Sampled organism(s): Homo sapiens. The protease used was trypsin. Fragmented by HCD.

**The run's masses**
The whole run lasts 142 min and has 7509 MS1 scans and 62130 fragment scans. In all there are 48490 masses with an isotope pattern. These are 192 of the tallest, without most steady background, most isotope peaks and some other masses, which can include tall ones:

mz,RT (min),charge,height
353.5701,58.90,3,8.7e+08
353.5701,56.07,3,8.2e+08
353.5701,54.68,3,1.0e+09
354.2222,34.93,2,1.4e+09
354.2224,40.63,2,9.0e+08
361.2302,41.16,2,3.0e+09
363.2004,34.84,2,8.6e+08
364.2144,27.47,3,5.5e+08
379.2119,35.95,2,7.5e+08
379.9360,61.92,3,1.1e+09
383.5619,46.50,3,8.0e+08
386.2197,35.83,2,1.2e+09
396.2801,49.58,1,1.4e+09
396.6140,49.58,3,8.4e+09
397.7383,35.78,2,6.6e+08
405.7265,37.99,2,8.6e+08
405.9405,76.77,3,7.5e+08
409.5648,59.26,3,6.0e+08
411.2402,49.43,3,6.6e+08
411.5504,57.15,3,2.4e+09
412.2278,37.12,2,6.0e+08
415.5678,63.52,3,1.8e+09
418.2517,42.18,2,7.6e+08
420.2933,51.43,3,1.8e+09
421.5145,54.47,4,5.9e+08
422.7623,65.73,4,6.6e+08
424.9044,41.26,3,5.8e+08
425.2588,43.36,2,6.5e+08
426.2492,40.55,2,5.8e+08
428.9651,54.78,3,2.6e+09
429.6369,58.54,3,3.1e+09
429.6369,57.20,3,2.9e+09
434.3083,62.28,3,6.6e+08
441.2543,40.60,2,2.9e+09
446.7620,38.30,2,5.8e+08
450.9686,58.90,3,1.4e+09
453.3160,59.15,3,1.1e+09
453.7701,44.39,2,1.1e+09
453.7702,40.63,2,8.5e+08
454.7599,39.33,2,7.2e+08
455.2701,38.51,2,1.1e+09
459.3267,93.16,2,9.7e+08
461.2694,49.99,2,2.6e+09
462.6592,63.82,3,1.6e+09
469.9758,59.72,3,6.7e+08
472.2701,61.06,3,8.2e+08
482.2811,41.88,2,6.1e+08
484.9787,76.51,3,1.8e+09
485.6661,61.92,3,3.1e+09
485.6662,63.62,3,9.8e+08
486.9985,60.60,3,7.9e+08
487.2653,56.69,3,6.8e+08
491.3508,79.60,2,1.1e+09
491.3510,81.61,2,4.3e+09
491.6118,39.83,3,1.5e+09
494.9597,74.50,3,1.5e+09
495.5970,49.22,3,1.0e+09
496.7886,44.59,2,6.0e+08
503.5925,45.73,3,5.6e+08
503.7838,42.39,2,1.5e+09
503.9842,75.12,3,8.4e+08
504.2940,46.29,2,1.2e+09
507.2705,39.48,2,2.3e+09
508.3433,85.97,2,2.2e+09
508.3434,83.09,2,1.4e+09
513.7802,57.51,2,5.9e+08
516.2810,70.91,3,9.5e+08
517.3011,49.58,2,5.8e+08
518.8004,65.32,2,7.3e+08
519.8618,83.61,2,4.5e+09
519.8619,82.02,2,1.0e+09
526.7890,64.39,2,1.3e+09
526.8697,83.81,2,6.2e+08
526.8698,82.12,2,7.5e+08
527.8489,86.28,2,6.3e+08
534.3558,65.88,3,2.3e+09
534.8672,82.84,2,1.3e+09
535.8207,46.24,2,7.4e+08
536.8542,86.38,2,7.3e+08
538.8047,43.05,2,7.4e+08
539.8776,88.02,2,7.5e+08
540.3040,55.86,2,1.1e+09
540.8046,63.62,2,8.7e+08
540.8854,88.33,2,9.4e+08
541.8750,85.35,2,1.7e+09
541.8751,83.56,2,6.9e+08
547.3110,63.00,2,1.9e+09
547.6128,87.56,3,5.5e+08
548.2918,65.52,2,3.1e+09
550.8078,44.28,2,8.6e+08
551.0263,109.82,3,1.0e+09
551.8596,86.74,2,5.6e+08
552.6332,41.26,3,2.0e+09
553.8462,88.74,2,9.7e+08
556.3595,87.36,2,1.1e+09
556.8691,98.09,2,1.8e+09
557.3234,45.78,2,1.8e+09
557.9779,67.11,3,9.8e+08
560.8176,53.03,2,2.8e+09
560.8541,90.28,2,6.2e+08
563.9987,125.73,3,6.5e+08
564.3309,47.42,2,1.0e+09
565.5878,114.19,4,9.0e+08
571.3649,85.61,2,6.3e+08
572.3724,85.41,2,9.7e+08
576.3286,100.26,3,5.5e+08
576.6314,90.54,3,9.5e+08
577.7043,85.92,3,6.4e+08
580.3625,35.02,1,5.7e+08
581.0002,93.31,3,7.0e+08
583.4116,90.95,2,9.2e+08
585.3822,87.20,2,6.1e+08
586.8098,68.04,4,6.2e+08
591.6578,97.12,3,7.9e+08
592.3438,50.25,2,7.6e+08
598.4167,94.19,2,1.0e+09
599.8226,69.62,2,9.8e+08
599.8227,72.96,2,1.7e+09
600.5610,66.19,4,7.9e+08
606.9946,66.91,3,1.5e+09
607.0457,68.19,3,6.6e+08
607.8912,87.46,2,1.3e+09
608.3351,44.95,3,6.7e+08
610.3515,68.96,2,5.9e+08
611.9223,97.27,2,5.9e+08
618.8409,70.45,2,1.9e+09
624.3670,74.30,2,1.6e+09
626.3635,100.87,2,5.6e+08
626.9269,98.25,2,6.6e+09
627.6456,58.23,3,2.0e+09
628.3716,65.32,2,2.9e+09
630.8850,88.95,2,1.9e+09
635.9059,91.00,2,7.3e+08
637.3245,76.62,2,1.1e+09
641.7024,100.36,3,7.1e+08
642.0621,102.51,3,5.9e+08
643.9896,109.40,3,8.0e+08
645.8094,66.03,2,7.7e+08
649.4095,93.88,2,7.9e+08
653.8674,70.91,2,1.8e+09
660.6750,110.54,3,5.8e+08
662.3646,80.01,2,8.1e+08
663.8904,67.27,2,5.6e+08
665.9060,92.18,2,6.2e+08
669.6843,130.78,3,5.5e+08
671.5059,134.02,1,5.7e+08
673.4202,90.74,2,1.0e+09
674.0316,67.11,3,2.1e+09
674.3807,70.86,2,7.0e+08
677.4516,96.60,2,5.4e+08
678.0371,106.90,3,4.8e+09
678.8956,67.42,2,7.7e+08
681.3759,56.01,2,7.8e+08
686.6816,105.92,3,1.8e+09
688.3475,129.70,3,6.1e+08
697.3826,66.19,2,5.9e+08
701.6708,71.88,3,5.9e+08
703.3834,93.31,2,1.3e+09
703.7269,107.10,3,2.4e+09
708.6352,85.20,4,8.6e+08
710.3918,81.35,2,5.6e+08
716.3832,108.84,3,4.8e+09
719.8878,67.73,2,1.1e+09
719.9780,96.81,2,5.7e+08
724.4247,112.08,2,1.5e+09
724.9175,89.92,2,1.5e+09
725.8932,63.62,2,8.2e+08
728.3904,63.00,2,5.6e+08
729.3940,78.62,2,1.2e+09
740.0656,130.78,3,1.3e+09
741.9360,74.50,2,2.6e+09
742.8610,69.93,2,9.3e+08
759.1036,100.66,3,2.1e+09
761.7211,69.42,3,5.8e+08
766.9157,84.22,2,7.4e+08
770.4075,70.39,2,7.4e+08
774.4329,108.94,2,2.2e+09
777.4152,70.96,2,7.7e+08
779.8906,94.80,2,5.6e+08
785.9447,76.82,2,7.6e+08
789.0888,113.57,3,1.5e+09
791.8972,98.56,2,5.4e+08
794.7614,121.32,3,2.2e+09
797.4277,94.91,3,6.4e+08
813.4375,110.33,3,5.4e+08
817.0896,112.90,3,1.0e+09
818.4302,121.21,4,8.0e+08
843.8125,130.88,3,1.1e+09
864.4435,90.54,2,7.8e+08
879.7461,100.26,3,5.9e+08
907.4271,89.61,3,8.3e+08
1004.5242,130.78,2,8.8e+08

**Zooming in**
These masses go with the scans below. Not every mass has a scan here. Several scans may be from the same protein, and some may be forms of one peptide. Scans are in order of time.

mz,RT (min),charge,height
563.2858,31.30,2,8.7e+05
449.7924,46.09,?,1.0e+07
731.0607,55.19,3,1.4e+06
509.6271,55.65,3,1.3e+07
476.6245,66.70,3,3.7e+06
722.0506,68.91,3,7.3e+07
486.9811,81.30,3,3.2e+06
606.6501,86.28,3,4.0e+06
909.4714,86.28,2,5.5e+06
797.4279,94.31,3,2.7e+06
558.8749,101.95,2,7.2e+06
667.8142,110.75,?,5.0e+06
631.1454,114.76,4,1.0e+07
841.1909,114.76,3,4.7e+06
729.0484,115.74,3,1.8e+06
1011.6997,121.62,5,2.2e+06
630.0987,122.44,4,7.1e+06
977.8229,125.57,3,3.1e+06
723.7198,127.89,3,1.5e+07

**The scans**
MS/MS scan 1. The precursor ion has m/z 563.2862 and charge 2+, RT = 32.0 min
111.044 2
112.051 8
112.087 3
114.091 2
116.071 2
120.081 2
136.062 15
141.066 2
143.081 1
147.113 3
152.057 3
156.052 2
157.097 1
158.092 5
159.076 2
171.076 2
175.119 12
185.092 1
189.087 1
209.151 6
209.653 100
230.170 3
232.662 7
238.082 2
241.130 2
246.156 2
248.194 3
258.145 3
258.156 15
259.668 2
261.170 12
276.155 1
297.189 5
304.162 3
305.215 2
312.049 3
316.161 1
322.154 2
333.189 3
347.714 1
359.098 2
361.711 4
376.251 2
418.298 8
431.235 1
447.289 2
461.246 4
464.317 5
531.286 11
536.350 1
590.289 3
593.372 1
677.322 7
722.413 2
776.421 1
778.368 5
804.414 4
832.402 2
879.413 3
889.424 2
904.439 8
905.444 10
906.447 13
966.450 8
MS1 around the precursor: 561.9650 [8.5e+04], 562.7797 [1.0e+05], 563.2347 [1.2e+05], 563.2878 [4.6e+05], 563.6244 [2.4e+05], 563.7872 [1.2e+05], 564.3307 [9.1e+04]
Matched peaks:
  175.119 y1
  322.154 y2
  376.251 b1
  447.289 b2
  804.414 b6
  158.092 y1-NH3
  258.156 y2-CH4SO
  776.421 a6
  531.286 parent-CH4SO++
  112.087 Imm-R-NH3
  305.215 tag ion
Candidates, best first: {"(+304.21)-AAGQGDM(+15.99)R": "90%"}
From: High mobility group nucleosome-binding domain-containing protein 5 (HMGN5, P82970)

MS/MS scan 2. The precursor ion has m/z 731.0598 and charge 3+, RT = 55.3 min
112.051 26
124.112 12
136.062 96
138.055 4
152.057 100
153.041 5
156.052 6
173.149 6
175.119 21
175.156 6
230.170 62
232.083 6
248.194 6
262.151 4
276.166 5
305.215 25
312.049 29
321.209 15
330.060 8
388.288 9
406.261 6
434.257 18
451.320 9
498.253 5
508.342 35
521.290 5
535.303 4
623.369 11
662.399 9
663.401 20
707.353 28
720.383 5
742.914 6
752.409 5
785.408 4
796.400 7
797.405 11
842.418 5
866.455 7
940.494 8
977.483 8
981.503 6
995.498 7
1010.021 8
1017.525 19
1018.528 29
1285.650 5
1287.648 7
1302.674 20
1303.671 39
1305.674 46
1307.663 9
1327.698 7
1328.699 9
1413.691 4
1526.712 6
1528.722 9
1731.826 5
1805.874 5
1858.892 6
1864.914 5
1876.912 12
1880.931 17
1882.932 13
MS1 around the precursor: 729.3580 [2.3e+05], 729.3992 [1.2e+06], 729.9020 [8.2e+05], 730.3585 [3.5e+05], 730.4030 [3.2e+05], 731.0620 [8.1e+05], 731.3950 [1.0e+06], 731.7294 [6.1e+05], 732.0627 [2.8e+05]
Matched peaks:
  451.320 y1
  508.342 y2
  623.369 y3
  752.409 y4
  866.455 y5
  995.498 y6
  498.253 y6++
  742.914 y8++
  434.257 b1
  535.303 b2
  707.353 b4
  720.383 b8++
  842.418 b10++
  977.483 y6-H2O
  406.261 a1
  305.215 tag ion
Candidates, best first: {"(+304.21)-ETGDGK(+304.21)ENEDGK(+304.21)": "99%"}
From: High mobility group nucleosome-binding domain-containing protein 5 (HMGN5, P82970)

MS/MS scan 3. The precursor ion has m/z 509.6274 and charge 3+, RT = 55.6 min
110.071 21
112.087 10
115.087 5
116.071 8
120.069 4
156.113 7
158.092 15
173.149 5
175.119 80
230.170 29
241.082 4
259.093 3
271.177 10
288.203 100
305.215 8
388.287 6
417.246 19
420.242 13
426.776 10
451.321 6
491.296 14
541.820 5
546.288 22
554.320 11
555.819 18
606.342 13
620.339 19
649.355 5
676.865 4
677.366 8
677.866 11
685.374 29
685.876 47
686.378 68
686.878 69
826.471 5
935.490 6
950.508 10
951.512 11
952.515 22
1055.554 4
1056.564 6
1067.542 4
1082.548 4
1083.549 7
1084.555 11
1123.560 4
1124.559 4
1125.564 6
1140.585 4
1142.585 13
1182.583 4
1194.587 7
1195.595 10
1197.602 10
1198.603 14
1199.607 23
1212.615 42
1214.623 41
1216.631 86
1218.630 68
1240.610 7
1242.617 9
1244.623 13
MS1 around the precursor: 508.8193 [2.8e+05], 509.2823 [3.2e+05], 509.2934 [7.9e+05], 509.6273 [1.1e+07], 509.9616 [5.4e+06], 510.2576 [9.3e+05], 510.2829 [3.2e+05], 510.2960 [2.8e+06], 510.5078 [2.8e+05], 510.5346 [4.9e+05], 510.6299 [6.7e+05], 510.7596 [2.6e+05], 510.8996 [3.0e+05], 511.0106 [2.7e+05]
Matched peaks:
  175.119 y1
  288.203 y2
  417.246 y3
  546.288 y4
  554.320 y6++
  420.242 b1
  426.776 b2++
  491.296 b3++
  555.819 b4++
  620.339 b5++
  158.092 y1-NH3
  271.177 y2-NH3
  112.087 Imm-R-NH3
  305.215 tag ion
Candidates, best first: {"(+304.21)-DK(+304.21)EEEIR": "99%"}
From: Stalled ribosome sensor GCN1 (GCN1, Q92616) (or a close relative)

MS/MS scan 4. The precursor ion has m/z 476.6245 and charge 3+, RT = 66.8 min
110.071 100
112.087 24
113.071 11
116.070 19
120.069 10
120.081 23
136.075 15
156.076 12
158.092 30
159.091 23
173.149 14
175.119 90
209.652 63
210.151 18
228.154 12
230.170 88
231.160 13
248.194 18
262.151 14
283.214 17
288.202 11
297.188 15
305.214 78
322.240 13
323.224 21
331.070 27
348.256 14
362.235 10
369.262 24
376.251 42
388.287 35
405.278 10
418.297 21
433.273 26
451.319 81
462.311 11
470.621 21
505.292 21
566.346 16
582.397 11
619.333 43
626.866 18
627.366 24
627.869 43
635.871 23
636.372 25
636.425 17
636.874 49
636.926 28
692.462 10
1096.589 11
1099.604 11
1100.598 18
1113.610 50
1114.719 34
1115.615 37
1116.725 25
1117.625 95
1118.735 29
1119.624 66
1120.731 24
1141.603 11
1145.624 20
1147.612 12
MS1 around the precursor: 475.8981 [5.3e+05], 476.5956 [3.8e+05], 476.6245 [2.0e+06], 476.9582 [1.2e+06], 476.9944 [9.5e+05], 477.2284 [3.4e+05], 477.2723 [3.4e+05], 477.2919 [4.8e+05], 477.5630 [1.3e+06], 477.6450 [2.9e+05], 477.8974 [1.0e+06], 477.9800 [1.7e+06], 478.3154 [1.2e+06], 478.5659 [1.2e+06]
Matched peaks:
  175.119 y1
  369.262 b1++
  462.311 b3++
  627.366 b6++
  158.092 y1-NH3
  470.621 parent-H2O+++
  112.087 Imm-R-NH3
  159.091 Imm-W
  305.214 tag ion
Candidates, best first: {"(+304.21)-K(+304.21)VSWSGR": "85%"}
From: H(+)/Cl(-) exchange transporter 7 (CLCN7, P51798)

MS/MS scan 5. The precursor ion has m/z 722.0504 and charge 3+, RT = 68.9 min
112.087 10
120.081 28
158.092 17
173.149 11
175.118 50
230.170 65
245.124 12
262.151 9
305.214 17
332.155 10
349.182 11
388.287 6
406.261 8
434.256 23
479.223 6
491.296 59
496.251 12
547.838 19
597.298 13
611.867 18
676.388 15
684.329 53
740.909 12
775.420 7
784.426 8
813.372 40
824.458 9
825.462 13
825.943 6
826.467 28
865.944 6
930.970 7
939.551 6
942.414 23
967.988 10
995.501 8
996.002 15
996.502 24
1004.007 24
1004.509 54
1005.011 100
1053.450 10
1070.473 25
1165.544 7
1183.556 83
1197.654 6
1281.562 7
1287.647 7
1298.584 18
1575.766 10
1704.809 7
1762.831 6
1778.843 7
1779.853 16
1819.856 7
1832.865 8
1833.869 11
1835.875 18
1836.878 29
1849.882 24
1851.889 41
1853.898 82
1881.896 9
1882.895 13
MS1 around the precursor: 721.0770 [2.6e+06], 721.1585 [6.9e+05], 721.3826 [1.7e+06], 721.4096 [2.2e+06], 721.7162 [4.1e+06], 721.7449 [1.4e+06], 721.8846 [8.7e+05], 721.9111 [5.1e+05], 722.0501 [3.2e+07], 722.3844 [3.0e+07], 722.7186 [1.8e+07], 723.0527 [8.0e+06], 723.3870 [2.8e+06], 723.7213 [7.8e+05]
Matched peaks:
  175.118 y1
  262.151 y2
  349.182 y3
  496.251 y4
  597.298 y5
  684.329 y6
  813.372 y7
  942.414 y8
  1070.473 y9
  1183.556 y10
  1298.584 y11
  865.944 y12++
  434.256 b1
  491.296 b3++
  547.838 b4++
  611.867 b5++
  676.388 b6++
  740.909 b7++
  784.426 b8++
  158.092 y1-NH3
  245.124 y2-NH3
  332.155 y3-NH3
  479.223 y4-NH3
  1053.450 y9-NH3
  1165.544 y10-H2O
  1281.562 y11-NH3
  775.420 b8-H2O++
  825.943 b9-H2O++
  406.261 a1
  112.087 Imm-R-NH3
  120.081 Imm-F
  305.214 tag ion
Candidates, best first: {"(+304.21)-EK(+304.21)DIQEESTFSSR": "99%"}
From: Leucine-rich PPR motif-containing protein, mitochondrial (LRPPRC, P42704)

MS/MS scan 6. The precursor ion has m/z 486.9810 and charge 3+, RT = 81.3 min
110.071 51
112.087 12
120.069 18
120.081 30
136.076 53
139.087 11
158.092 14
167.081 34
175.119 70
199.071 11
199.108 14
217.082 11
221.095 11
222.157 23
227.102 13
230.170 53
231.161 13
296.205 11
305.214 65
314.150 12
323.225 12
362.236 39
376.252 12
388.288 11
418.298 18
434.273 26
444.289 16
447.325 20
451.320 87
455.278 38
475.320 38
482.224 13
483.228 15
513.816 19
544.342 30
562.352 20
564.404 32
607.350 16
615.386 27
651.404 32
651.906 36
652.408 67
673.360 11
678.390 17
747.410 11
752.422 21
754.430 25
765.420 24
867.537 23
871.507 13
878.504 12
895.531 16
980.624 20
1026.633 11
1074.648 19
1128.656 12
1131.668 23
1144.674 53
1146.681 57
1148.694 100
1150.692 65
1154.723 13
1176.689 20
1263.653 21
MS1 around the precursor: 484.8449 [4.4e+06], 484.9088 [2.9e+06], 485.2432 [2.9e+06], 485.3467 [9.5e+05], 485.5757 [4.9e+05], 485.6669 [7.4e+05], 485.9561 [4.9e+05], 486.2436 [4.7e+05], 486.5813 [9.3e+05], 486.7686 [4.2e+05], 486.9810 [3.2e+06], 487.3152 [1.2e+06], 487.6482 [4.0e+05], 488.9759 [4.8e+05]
Matched peaks:
  451.320 y1
  564.404 y2
  231.161 b1++
  895.531 b5
  980.624 y6-H2O
  607.350 b2-NH3
  678.390 b3-NH3
  765.420 b4-NH3
  878.504 b5-NH3
  867.537 a5
  112.087 Imm-R-NH3
  136.076 Imm-Y
  305.214 tag ion
Candidates, best first: {"(+304.21)-RYASLLK(+304.21)": "95%"}
From: Leucine-rich PPR motif-containing protein, mitochondrial (LRPPRC, P42704)

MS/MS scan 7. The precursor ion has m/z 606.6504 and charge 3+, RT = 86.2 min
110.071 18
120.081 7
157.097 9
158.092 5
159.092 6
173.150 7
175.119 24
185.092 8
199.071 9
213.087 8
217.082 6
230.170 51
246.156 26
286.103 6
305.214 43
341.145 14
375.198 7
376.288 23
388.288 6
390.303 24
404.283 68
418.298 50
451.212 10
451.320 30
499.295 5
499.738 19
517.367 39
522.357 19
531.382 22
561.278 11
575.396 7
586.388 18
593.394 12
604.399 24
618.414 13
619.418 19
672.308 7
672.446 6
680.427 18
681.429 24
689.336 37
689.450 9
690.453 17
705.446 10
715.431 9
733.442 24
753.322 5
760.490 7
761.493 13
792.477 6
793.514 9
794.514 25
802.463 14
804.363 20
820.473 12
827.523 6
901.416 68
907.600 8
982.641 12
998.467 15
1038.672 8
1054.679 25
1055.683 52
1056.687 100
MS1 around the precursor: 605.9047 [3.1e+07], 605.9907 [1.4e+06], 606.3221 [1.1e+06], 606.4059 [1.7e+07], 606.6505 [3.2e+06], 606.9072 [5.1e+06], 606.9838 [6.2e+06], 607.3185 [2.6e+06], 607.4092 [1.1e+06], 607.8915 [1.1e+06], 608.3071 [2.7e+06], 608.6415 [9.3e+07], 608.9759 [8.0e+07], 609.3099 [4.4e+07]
Matched peaks:
  175.119 y1
  246.156 y2
  375.198 y3
  561.278 y4
  689.336 y5
  804.363 y6
  901.416 y7
  451.212 y7++
  998.467 y8
  499.738 y8++
  404.283 b1
  517.367 b2
  604.399 b3
  733.442 b4
  820.473 b5
  158.092 y1-NH3
  672.308 y5-NH3
  586.388 b3-H2O
  715.431 b4-H2O
  802.463 b5-H2O
  376.288 a1
  705.446 a4
  792.477 a5
  341.145 internal PDQ
  753.322 internal PPDQWE
  159.092 Imm-W
  305.214 tag ion
Candidates, best first: {"(+304.21)-VISESPPDQWEAR": "99%"}
From: Stalled ribosome sensor GCN1 (GCN1, Q92616)

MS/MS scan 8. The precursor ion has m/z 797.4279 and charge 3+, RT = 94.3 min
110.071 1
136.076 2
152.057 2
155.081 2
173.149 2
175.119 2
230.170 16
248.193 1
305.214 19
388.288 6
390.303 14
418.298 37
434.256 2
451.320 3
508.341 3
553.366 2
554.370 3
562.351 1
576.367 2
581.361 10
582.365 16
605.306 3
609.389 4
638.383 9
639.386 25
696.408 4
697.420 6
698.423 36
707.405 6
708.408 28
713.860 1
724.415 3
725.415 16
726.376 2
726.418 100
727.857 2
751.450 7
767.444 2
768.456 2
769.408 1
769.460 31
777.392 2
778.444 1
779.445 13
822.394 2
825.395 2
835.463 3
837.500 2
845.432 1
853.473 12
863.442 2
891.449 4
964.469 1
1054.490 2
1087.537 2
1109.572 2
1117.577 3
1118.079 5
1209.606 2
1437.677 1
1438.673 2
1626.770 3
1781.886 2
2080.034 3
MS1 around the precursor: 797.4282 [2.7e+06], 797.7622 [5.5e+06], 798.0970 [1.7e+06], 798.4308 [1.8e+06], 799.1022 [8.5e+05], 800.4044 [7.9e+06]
Matched peaks:
  451.320 y1
  508.341 y2
  609.389 y3
  724.415 y4
  837.500 y5
  434.256 b1
  825.395 b4
  1209.606 b7
  605.306 b7++
  727.857 b10++
  777.392 b11++
  1781.886 b13
  891.449 b13++
  964.469 b5-NH3
  1437.677 b10-NH3
  305.214 tag ion
  1438.673 b10-NH3 M+1
Candidates, best first: {"(+304.21)-EEFDRLDSSAVLDTGK(+304.21)": "90%"}
From: Leucine-rich PPR motif-containing protein, mitochondrial (LRPPRC, P42704)

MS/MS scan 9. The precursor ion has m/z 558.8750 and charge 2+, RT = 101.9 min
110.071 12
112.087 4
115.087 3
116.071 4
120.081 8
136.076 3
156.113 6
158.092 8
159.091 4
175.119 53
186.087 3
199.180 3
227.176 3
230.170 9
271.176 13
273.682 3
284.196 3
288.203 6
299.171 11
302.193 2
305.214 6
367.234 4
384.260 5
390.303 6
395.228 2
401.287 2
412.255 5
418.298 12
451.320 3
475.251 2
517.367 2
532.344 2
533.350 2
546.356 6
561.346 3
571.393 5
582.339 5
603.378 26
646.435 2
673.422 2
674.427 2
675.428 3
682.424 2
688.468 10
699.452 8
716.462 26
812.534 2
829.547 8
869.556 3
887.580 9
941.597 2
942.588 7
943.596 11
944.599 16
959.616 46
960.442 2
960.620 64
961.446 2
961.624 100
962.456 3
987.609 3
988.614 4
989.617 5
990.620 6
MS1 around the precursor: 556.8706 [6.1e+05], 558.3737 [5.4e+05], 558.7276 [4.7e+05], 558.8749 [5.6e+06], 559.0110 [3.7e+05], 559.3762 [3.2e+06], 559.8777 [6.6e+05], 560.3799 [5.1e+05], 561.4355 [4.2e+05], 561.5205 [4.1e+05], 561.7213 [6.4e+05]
Matched peaks:
  175.119 y1
  288.203 y2
  401.287 y3
  571.393 y5
  699.452 y6
  418.298 b1
  546.356 b2
  603.378 b3
  716.462 b4
  829.547 b5
  158.092 y1-NH3
  271.176 y2-NH3
  384.260 y3-NH3
  682.424 y6-NH3
  390.303 a1
  688.468 a4
  284.196 internal GLI
  299.171 internal QGL
  412.255 internal QGLI
  112.087 Imm-R-NH3
  305.214 tag ion
Candidates, best first: {"(+304.21)-LQGLILR": "99%"}
From: H(+)/Cl(-) exchange transporter 7 (CLCN7, P51798)

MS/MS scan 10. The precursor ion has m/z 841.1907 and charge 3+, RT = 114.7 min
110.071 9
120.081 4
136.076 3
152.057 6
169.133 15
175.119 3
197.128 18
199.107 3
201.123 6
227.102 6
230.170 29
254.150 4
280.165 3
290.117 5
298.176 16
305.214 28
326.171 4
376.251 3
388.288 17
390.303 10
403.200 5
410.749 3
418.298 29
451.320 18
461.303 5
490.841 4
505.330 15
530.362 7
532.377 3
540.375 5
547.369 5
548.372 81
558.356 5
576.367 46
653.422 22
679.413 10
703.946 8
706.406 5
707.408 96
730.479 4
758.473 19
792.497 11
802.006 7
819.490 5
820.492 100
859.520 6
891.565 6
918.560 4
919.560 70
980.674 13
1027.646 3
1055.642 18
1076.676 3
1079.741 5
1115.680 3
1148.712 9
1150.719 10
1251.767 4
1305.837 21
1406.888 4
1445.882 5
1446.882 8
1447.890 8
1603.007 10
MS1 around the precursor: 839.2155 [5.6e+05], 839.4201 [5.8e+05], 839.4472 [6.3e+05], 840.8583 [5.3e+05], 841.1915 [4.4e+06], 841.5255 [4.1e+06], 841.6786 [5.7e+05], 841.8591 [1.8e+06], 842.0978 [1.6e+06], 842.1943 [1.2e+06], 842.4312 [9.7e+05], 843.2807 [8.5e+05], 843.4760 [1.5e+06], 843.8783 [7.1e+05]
Matched peaks:
  451.320 y1
  548.372 y2
  980.674 y3
  490.841 y3++
  1079.741 y4
  540.375 y4++
  1305.837 y6
  653.422 y6++
  1406.888 y7
  703.946 y7++
  1603.007 y9
  802.006 y9++
  418.298 b1
  505.330 b2
  576.367 b3
  707.408 b4
  820.492 b5
  919.560 b6
  1115.680 b8
  530.362 y2-H2O
  558.356 b3-H2O
  390.303 a1
  679.413 a4
  792.497 a5
  891.565 a6
  169.133 internal VP-CO
  197.128 internal VP
  199.107 internal TP
  201.123 internal VT
  227.102 internal PE
  280.165 internal PVT-H2O
  290.117 internal SAM
  298.176 internal PVT
  326.171 internal PEV
  403.200 internal SAML
  532.377 internal VK(+304.21)
  758.473 internal PEVK(+304.21)
  305.214 tag ion
Candidates, best first: {"(+304.21)-LSAMLVPVTPEVK(+304.21)PK(+304.21)": "99%"}
From: High mobility group nucleosome-binding domain-containing protein 5 (HMGN5, P82970)

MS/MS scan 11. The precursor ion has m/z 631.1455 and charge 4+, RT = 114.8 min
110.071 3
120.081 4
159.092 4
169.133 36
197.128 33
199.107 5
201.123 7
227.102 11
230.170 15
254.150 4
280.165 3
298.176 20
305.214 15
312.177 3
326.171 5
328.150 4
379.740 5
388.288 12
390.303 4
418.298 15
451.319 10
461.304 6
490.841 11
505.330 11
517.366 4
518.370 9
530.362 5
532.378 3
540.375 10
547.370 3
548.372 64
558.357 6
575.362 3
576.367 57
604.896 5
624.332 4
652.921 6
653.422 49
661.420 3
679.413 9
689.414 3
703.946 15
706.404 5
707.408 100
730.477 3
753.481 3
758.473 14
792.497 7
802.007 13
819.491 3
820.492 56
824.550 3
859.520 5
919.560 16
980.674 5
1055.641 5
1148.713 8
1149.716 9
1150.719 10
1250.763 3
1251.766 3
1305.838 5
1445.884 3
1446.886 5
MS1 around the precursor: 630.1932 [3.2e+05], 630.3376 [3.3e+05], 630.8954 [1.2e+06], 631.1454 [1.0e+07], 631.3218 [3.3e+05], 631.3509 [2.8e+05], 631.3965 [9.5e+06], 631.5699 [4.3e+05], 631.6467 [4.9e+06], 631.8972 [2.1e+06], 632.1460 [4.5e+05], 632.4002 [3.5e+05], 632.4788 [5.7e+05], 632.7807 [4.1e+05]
Same neutral mass as scan 10, in a different charge state and at about the same time. Recurring here: scan 10's y2, y3, y3++, y4++, y6, y6++, y7++ and y9++.
Matched peaks:
  451.319 y1
  548.372 y2
  980.674 y3
  490.841 y3++
  540.375 y4++
  604.896 y5++
  1305.838 y6
  653.422 y6++
  703.946 y7++
  753.481 y8++
  802.007 y9++
  418.298 b1
  505.330 b2
  576.367 b3
  707.408 b4
  820.492 b5
  919.560 b6
  530.362 y2-H2O
  558.357 b3-H2O
  390.303 a1
  679.413 a4
  792.497 a5
  169.133 internal VP-CO
  197.128 internal VP
  199.107 internal TP
  201.123 internal VT
  227.102 internal PE
  280.165 internal PVT-H2O
  298.176 internal PVT
  326.171 internal PEV
  328.150 internal TPE
  532.378 internal VK(+304.21)
  661.420 internal EVK(+304.21)
  758.473 internal PEVK(+304.21)
  305.214 tag ion
Candidates, best first: {"(+304.21)-LSAMLVPVTPEVK(+304.21)PK(+304.21)": "99%"}
From: High mobility group nucleosome-binding domain-containing protein 5 (HMGN5, P82970)

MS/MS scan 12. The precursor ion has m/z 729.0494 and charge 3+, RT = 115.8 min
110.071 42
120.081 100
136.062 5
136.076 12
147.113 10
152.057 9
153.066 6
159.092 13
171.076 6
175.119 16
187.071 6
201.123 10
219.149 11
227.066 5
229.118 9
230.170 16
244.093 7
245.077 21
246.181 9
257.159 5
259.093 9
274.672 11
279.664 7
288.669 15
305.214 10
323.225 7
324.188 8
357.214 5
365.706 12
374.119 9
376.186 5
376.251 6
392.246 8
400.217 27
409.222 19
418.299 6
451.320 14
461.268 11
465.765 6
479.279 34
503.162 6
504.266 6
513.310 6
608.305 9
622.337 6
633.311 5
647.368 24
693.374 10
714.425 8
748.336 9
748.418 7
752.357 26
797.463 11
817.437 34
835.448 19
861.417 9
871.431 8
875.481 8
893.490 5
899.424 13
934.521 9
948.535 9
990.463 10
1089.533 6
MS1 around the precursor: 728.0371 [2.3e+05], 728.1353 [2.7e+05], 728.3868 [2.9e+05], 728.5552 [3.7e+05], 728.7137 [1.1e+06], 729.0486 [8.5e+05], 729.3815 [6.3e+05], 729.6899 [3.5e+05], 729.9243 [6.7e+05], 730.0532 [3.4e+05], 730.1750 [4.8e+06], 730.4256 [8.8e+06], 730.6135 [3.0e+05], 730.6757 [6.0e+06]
Matched peaks:
  175.119 y1
  714.425 y7
  622.337 b3
  693.374 b4
  893.490 b6
  797.463 y8-CH4SO
  934.521 y9-CH4SO
  875.481 b6-H2O
  392.246 a1
  110.071 Imm-H
  120.081 Imm-F
  305.214 tag ion
Candidates, best first: {"(+304.21)-DTTALSFFHM(+15.99)LNGAALR": "90%"}
From: Leucine-rich PPR motif-containing protein, mitochondrial (LRPPRC, P42704)

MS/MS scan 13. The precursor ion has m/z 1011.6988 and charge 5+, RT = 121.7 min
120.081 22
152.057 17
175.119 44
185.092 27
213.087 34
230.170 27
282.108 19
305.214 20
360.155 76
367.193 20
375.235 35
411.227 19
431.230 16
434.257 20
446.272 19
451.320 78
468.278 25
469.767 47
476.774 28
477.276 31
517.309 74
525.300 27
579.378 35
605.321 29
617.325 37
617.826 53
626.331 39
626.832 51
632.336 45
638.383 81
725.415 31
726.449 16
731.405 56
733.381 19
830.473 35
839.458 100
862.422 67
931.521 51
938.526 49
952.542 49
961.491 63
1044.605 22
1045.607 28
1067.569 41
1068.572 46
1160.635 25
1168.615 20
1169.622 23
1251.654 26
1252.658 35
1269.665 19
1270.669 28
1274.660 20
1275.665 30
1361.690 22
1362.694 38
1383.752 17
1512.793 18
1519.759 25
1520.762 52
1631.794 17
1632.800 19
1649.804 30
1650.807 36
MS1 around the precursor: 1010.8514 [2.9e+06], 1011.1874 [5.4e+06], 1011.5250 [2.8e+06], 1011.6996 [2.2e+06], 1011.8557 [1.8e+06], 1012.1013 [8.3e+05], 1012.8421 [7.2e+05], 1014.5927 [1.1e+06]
Matched peaks:
  451.320 y1
  579.378 y2
  726.449 y3
  938.526 y5
  469.767 y5++
  1067.569 y6
  1168.615 y7
  1269.665 y8
  434.257 b1
  605.321 b3
  733.381 b4
  862.422 b5
  961.491 b6
  1251.654 y8-H2O
  626.331 y8-H2O++
  360.155 internal PFD
  120.081 Imm-F
  305.214 tag ion
  626.832 y8-H2O++ M+1
  1068.572 y6 M+1
  1169.622 y7 M+1
  1252.658 y8-H2O M+1
  1270.669 y8 M+1
Candidates, best first: {"(+304.21)-EGNQEVPFDVPELWYEDEK(+304.21)HSLN(+0.98)SSSASTTEPDFQK(+304.21) picked at isotope +1": "80%", "(+304.21)-EGNQEVPFDVPELWYEDEK(+304.21)HSLNSSSASTTEPDFQK(+304.21) picked at isotope +2": "5%"}
The 1 Da shift has two readings: isotope or deamidation.
From: Leucine-rich PPR motif-containing protein, mitochondrial (LRPPRC, P42704)

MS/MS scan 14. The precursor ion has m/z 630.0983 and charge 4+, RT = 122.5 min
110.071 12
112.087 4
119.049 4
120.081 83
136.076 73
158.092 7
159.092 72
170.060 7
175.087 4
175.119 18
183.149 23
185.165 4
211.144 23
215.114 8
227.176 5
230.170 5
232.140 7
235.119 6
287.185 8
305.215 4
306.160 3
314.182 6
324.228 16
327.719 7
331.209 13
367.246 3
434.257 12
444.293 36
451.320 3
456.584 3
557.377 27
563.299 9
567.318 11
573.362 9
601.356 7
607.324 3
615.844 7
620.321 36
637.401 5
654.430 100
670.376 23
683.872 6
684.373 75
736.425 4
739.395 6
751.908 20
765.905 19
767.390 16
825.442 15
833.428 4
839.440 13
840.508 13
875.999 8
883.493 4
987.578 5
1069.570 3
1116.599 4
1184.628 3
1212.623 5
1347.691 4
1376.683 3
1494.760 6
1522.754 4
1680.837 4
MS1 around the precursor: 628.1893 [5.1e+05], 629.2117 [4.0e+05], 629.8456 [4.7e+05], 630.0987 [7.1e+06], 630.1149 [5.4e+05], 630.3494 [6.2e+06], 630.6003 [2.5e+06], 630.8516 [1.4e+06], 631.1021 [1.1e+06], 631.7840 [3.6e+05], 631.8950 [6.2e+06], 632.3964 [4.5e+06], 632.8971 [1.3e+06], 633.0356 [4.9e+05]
Matched peaks:
  175.119 y1
  232.140 y2
  331.209 y3
  444.293 y4
  557.377 y5
  654.430 y6
  327.719 y6++
  840.508 y7
  987.578 y8
  875.999 y14++
  434.257 b1
  563.299 b2
  620.321 b3
  767.390 b4
  567.318 b7++
  615.844 b8++
  684.373 b9++
  456.584 b9+++
  765.905 b10++
  839.440 b11++
  158.092 y1-NH3
  215.114 y2-NH3
  314.182 y3-NH3
  637.401 y6-NH3
  1116.599 b7-NH3
  607.324 b8-NH3++
  739.395 a4
  183.149 internal PI-CO
  211.144 internal PI
  227.176 internal LL
  235.119 internal PH
  324.228 internal PLL
  367.246 internal PIR
  601.356 internal PIRPH
  110.071 Imm-H
  112.087 Imm-R-NH3
  120.081 Imm-F
  136.076 Imm-Y
  159.092 Imm-W
  305.215 tag ion
Candidates, best first: {"(+304.21)-EEGFPIRPHYFWPLLVGR": "99%"}
From: Leucine-rich PPR motif-containing protein, mitochondrial (LRPPRC, P42704)

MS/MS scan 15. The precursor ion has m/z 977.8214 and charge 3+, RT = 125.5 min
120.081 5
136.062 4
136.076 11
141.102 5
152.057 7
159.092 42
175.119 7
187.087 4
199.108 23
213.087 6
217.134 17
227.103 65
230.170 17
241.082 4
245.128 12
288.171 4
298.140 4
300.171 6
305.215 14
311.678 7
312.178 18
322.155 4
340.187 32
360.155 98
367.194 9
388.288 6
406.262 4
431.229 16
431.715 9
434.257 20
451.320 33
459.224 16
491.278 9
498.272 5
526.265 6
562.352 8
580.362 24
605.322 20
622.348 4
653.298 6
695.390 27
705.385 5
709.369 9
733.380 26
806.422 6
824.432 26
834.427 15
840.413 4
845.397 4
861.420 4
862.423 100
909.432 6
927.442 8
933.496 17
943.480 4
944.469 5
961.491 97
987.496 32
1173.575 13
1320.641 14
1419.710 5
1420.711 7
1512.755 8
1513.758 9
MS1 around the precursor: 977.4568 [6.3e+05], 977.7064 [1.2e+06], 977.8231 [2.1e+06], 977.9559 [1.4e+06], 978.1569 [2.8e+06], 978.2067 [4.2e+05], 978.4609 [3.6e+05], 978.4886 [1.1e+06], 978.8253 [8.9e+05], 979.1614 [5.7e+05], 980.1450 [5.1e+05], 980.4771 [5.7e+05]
Matched peaks:
  451.320 y1
  580.362 y2
  695.390 y3
  824.432 y4
  987.496 y5
  1173.575 y6
  1512.755 y9
  806.422 y10++
  434.257 b1
  491.278 b2
  605.322 b3
  733.380 b4
  862.423 b5
  961.491 b6
  1320.641 b9
  1419.710 b10
  562.352 y2-H2O
  845.397 b5-NH3
  943.480 b6-H2O
  944.469 b6-NH3
  406.262 a1
  705.385 a4
  834.427 a5
  933.496 a6
  199.108 internal PE-CO
  217.134 internal PF-CO
  227.103 internal PE
  245.128 internal PF
  300.171 internal LW
  340.187 internal PEL
  360.155 internal PFD
  459.224 internal VPFD
  526.265 internal PELW
  120.081 Imm-F
  136.076 Imm-Y
  159.092 Imm-W
  305.215 tag ion
  1420.711 b10 M+1
  1513.758 y9 M+1
Candidates, best first: {"(+304.21)-EGNQEVPFDVPELWYEDEK(+304.21)": "99%"}
From: Leucine-rich PPR motif-containing protein, mitochondrial (LRPPRC, P42704)

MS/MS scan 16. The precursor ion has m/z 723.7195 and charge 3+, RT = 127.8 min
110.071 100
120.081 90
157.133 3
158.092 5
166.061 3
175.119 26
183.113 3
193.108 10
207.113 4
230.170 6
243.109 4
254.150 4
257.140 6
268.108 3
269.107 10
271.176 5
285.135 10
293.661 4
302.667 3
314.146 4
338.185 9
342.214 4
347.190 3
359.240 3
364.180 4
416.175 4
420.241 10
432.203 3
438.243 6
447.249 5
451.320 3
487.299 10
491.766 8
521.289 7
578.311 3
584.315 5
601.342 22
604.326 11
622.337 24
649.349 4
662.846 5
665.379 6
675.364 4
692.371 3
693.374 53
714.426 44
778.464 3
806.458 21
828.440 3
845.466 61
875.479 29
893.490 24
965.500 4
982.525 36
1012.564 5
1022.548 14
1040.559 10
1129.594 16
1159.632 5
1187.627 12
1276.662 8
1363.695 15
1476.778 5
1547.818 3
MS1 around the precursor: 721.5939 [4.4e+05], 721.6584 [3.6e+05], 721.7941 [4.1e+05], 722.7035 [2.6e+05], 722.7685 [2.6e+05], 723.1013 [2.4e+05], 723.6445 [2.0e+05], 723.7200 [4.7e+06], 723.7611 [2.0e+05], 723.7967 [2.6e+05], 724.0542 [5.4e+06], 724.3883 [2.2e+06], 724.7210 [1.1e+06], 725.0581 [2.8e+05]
Compared with scan 12, this peptide measures about 15.99 Da lighter. The peaks in common include scan 12's b3, b4, b6, y1 and y7.
Matched peaks:
  175.119 y1
  359.240 y3
  487.299 y5
  601.342 y6
  714.426 y7
  845.466 y8
  982.525 y9
  491.766 y9++
  1129.594 y10
  1276.662 y11
  1363.695 y12
  1476.778 y13
  1547.818 y14
  420.241 b1
  521.289 b2
  622.337 b3
  693.374 b4
  806.458 b5
  893.490 b6
  1040.559 b7
  1187.627 b8
  662.846 b9++
  158.092 y1-NH3
  271.176 y2-NH3
  342.214 y3-NH3
  584.315 y6-NH3
  828.440 y8-NH3
  965.500 y9-NH3
  604.326 b3-H2O
  675.364 b4-H2O
  875.479 b6-H2O
  1022.548 b7-H2O
  665.379 a4
  778.464 a5
  1012.564 a7
  1159.632 a8
  243.109 internal NGA
  257.140 internal FH-CO
  269.107 internal HM
  285.135 internal FH
  314.146 internal NGAA
  416.175 internal FHM
  432.203 internal FFH
  110.071 Imm-H
  120.081 Imm-F
Candidates, best first: {"(+304.21)-DTTALSFFHMLNGAALR": "99%"}
From: Leucine-rich PPR motif-containing protein, mitochondrial (LRPPRC, P42704)

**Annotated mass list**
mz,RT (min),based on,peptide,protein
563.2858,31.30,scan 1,(+304.21)-AAGQGDM(+15.99)R,HMGN5
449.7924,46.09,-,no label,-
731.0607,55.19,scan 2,(+304.21)-ETGDGK(+304.21)ENEDGK(+304.21),HMGN5
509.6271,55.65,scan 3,(+304.21)-DK(+304.21)EEEIR,GCN1 (or a close relative)
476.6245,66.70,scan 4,(+304.21)-K(+304.21)VSWSGR,CLCN7
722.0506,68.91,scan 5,(+304.21)-EK(+304.21)DIQEESTFSSR,LRPPRC
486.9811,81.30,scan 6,(+304.21)-RYASLLK(+304.21),LRPPRC
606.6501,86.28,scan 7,(+304.21)-VISESPPDQWEAR,GCN1
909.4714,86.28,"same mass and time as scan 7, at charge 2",(+304.21)-VISESPPDQWEAR,GCN1
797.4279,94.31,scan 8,(+304.21)-EEFDRLDSSAVLDTGK(+304.21),LRPPRC
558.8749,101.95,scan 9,(+304.21)-LQGLILR,CLCN7
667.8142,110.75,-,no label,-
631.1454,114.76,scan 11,(+304.21)-LSAMLVPVTPEVK(+304.21)PK(+304.21),HMGN5
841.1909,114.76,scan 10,(+304.21)-LSAMLVPVTPEVK(+304.21)PK(+304.21),HMGN5
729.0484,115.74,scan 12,(+304.21)-DTTALSFFHM(+15.99)LNGAALR,LRPPRC
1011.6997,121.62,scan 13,(+304.21)-EGNQEVPFDVPELWYEDEK(+304.21)HSLN(+0.98)SSSASTTEPDFQK(+304.21) picked at isotope +1 (uncertain),LRPPRC
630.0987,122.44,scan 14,(+304.21)-EEGFPIRPHYFWPLLVGR,LRPPRC
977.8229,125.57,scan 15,(+304.21)-EGNQEVPFDVPELWYEDEK(+304.21),LRPPRC
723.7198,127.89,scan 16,(+304.21)-DTTALSFFHMLNGAALR,LRPPRC

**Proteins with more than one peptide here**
- Scans 1, 2, 10 and 11: 3 peptides of High mobility group nucleosome-binding domain-containing protein 5 (HMGN5, P82970). These scans cover residues 6-13, 23-37 and 204-215 of its 282 residues.
- Scans 3 and 7: 2 peptides of Stalled ribosome sensor GCN1 (GCN1, Q92616). These scans cover residues 1136-1142 and 1222-1234 of its 2671 residues. 1 of the peptides could also come from a close relative.
- Scans 4 and 9: 2 peptides of H(+)/Cl(-) exchange transporter 7 (CLCN7, P51798). These scans cover residues 7-13 and 675-681 of its 805 residues.
- Scans 5, 6, 8, 12, 13, 14, 15 and 16: 7 peptides of Leucine-rich PPR motif-containing protein, mitochondrial (LRPPRC, P42704). These scans cover residues 65-77, 432-449, 735-750, 783-799, 1002-1037 and 1358-1364 of its 1394 residues.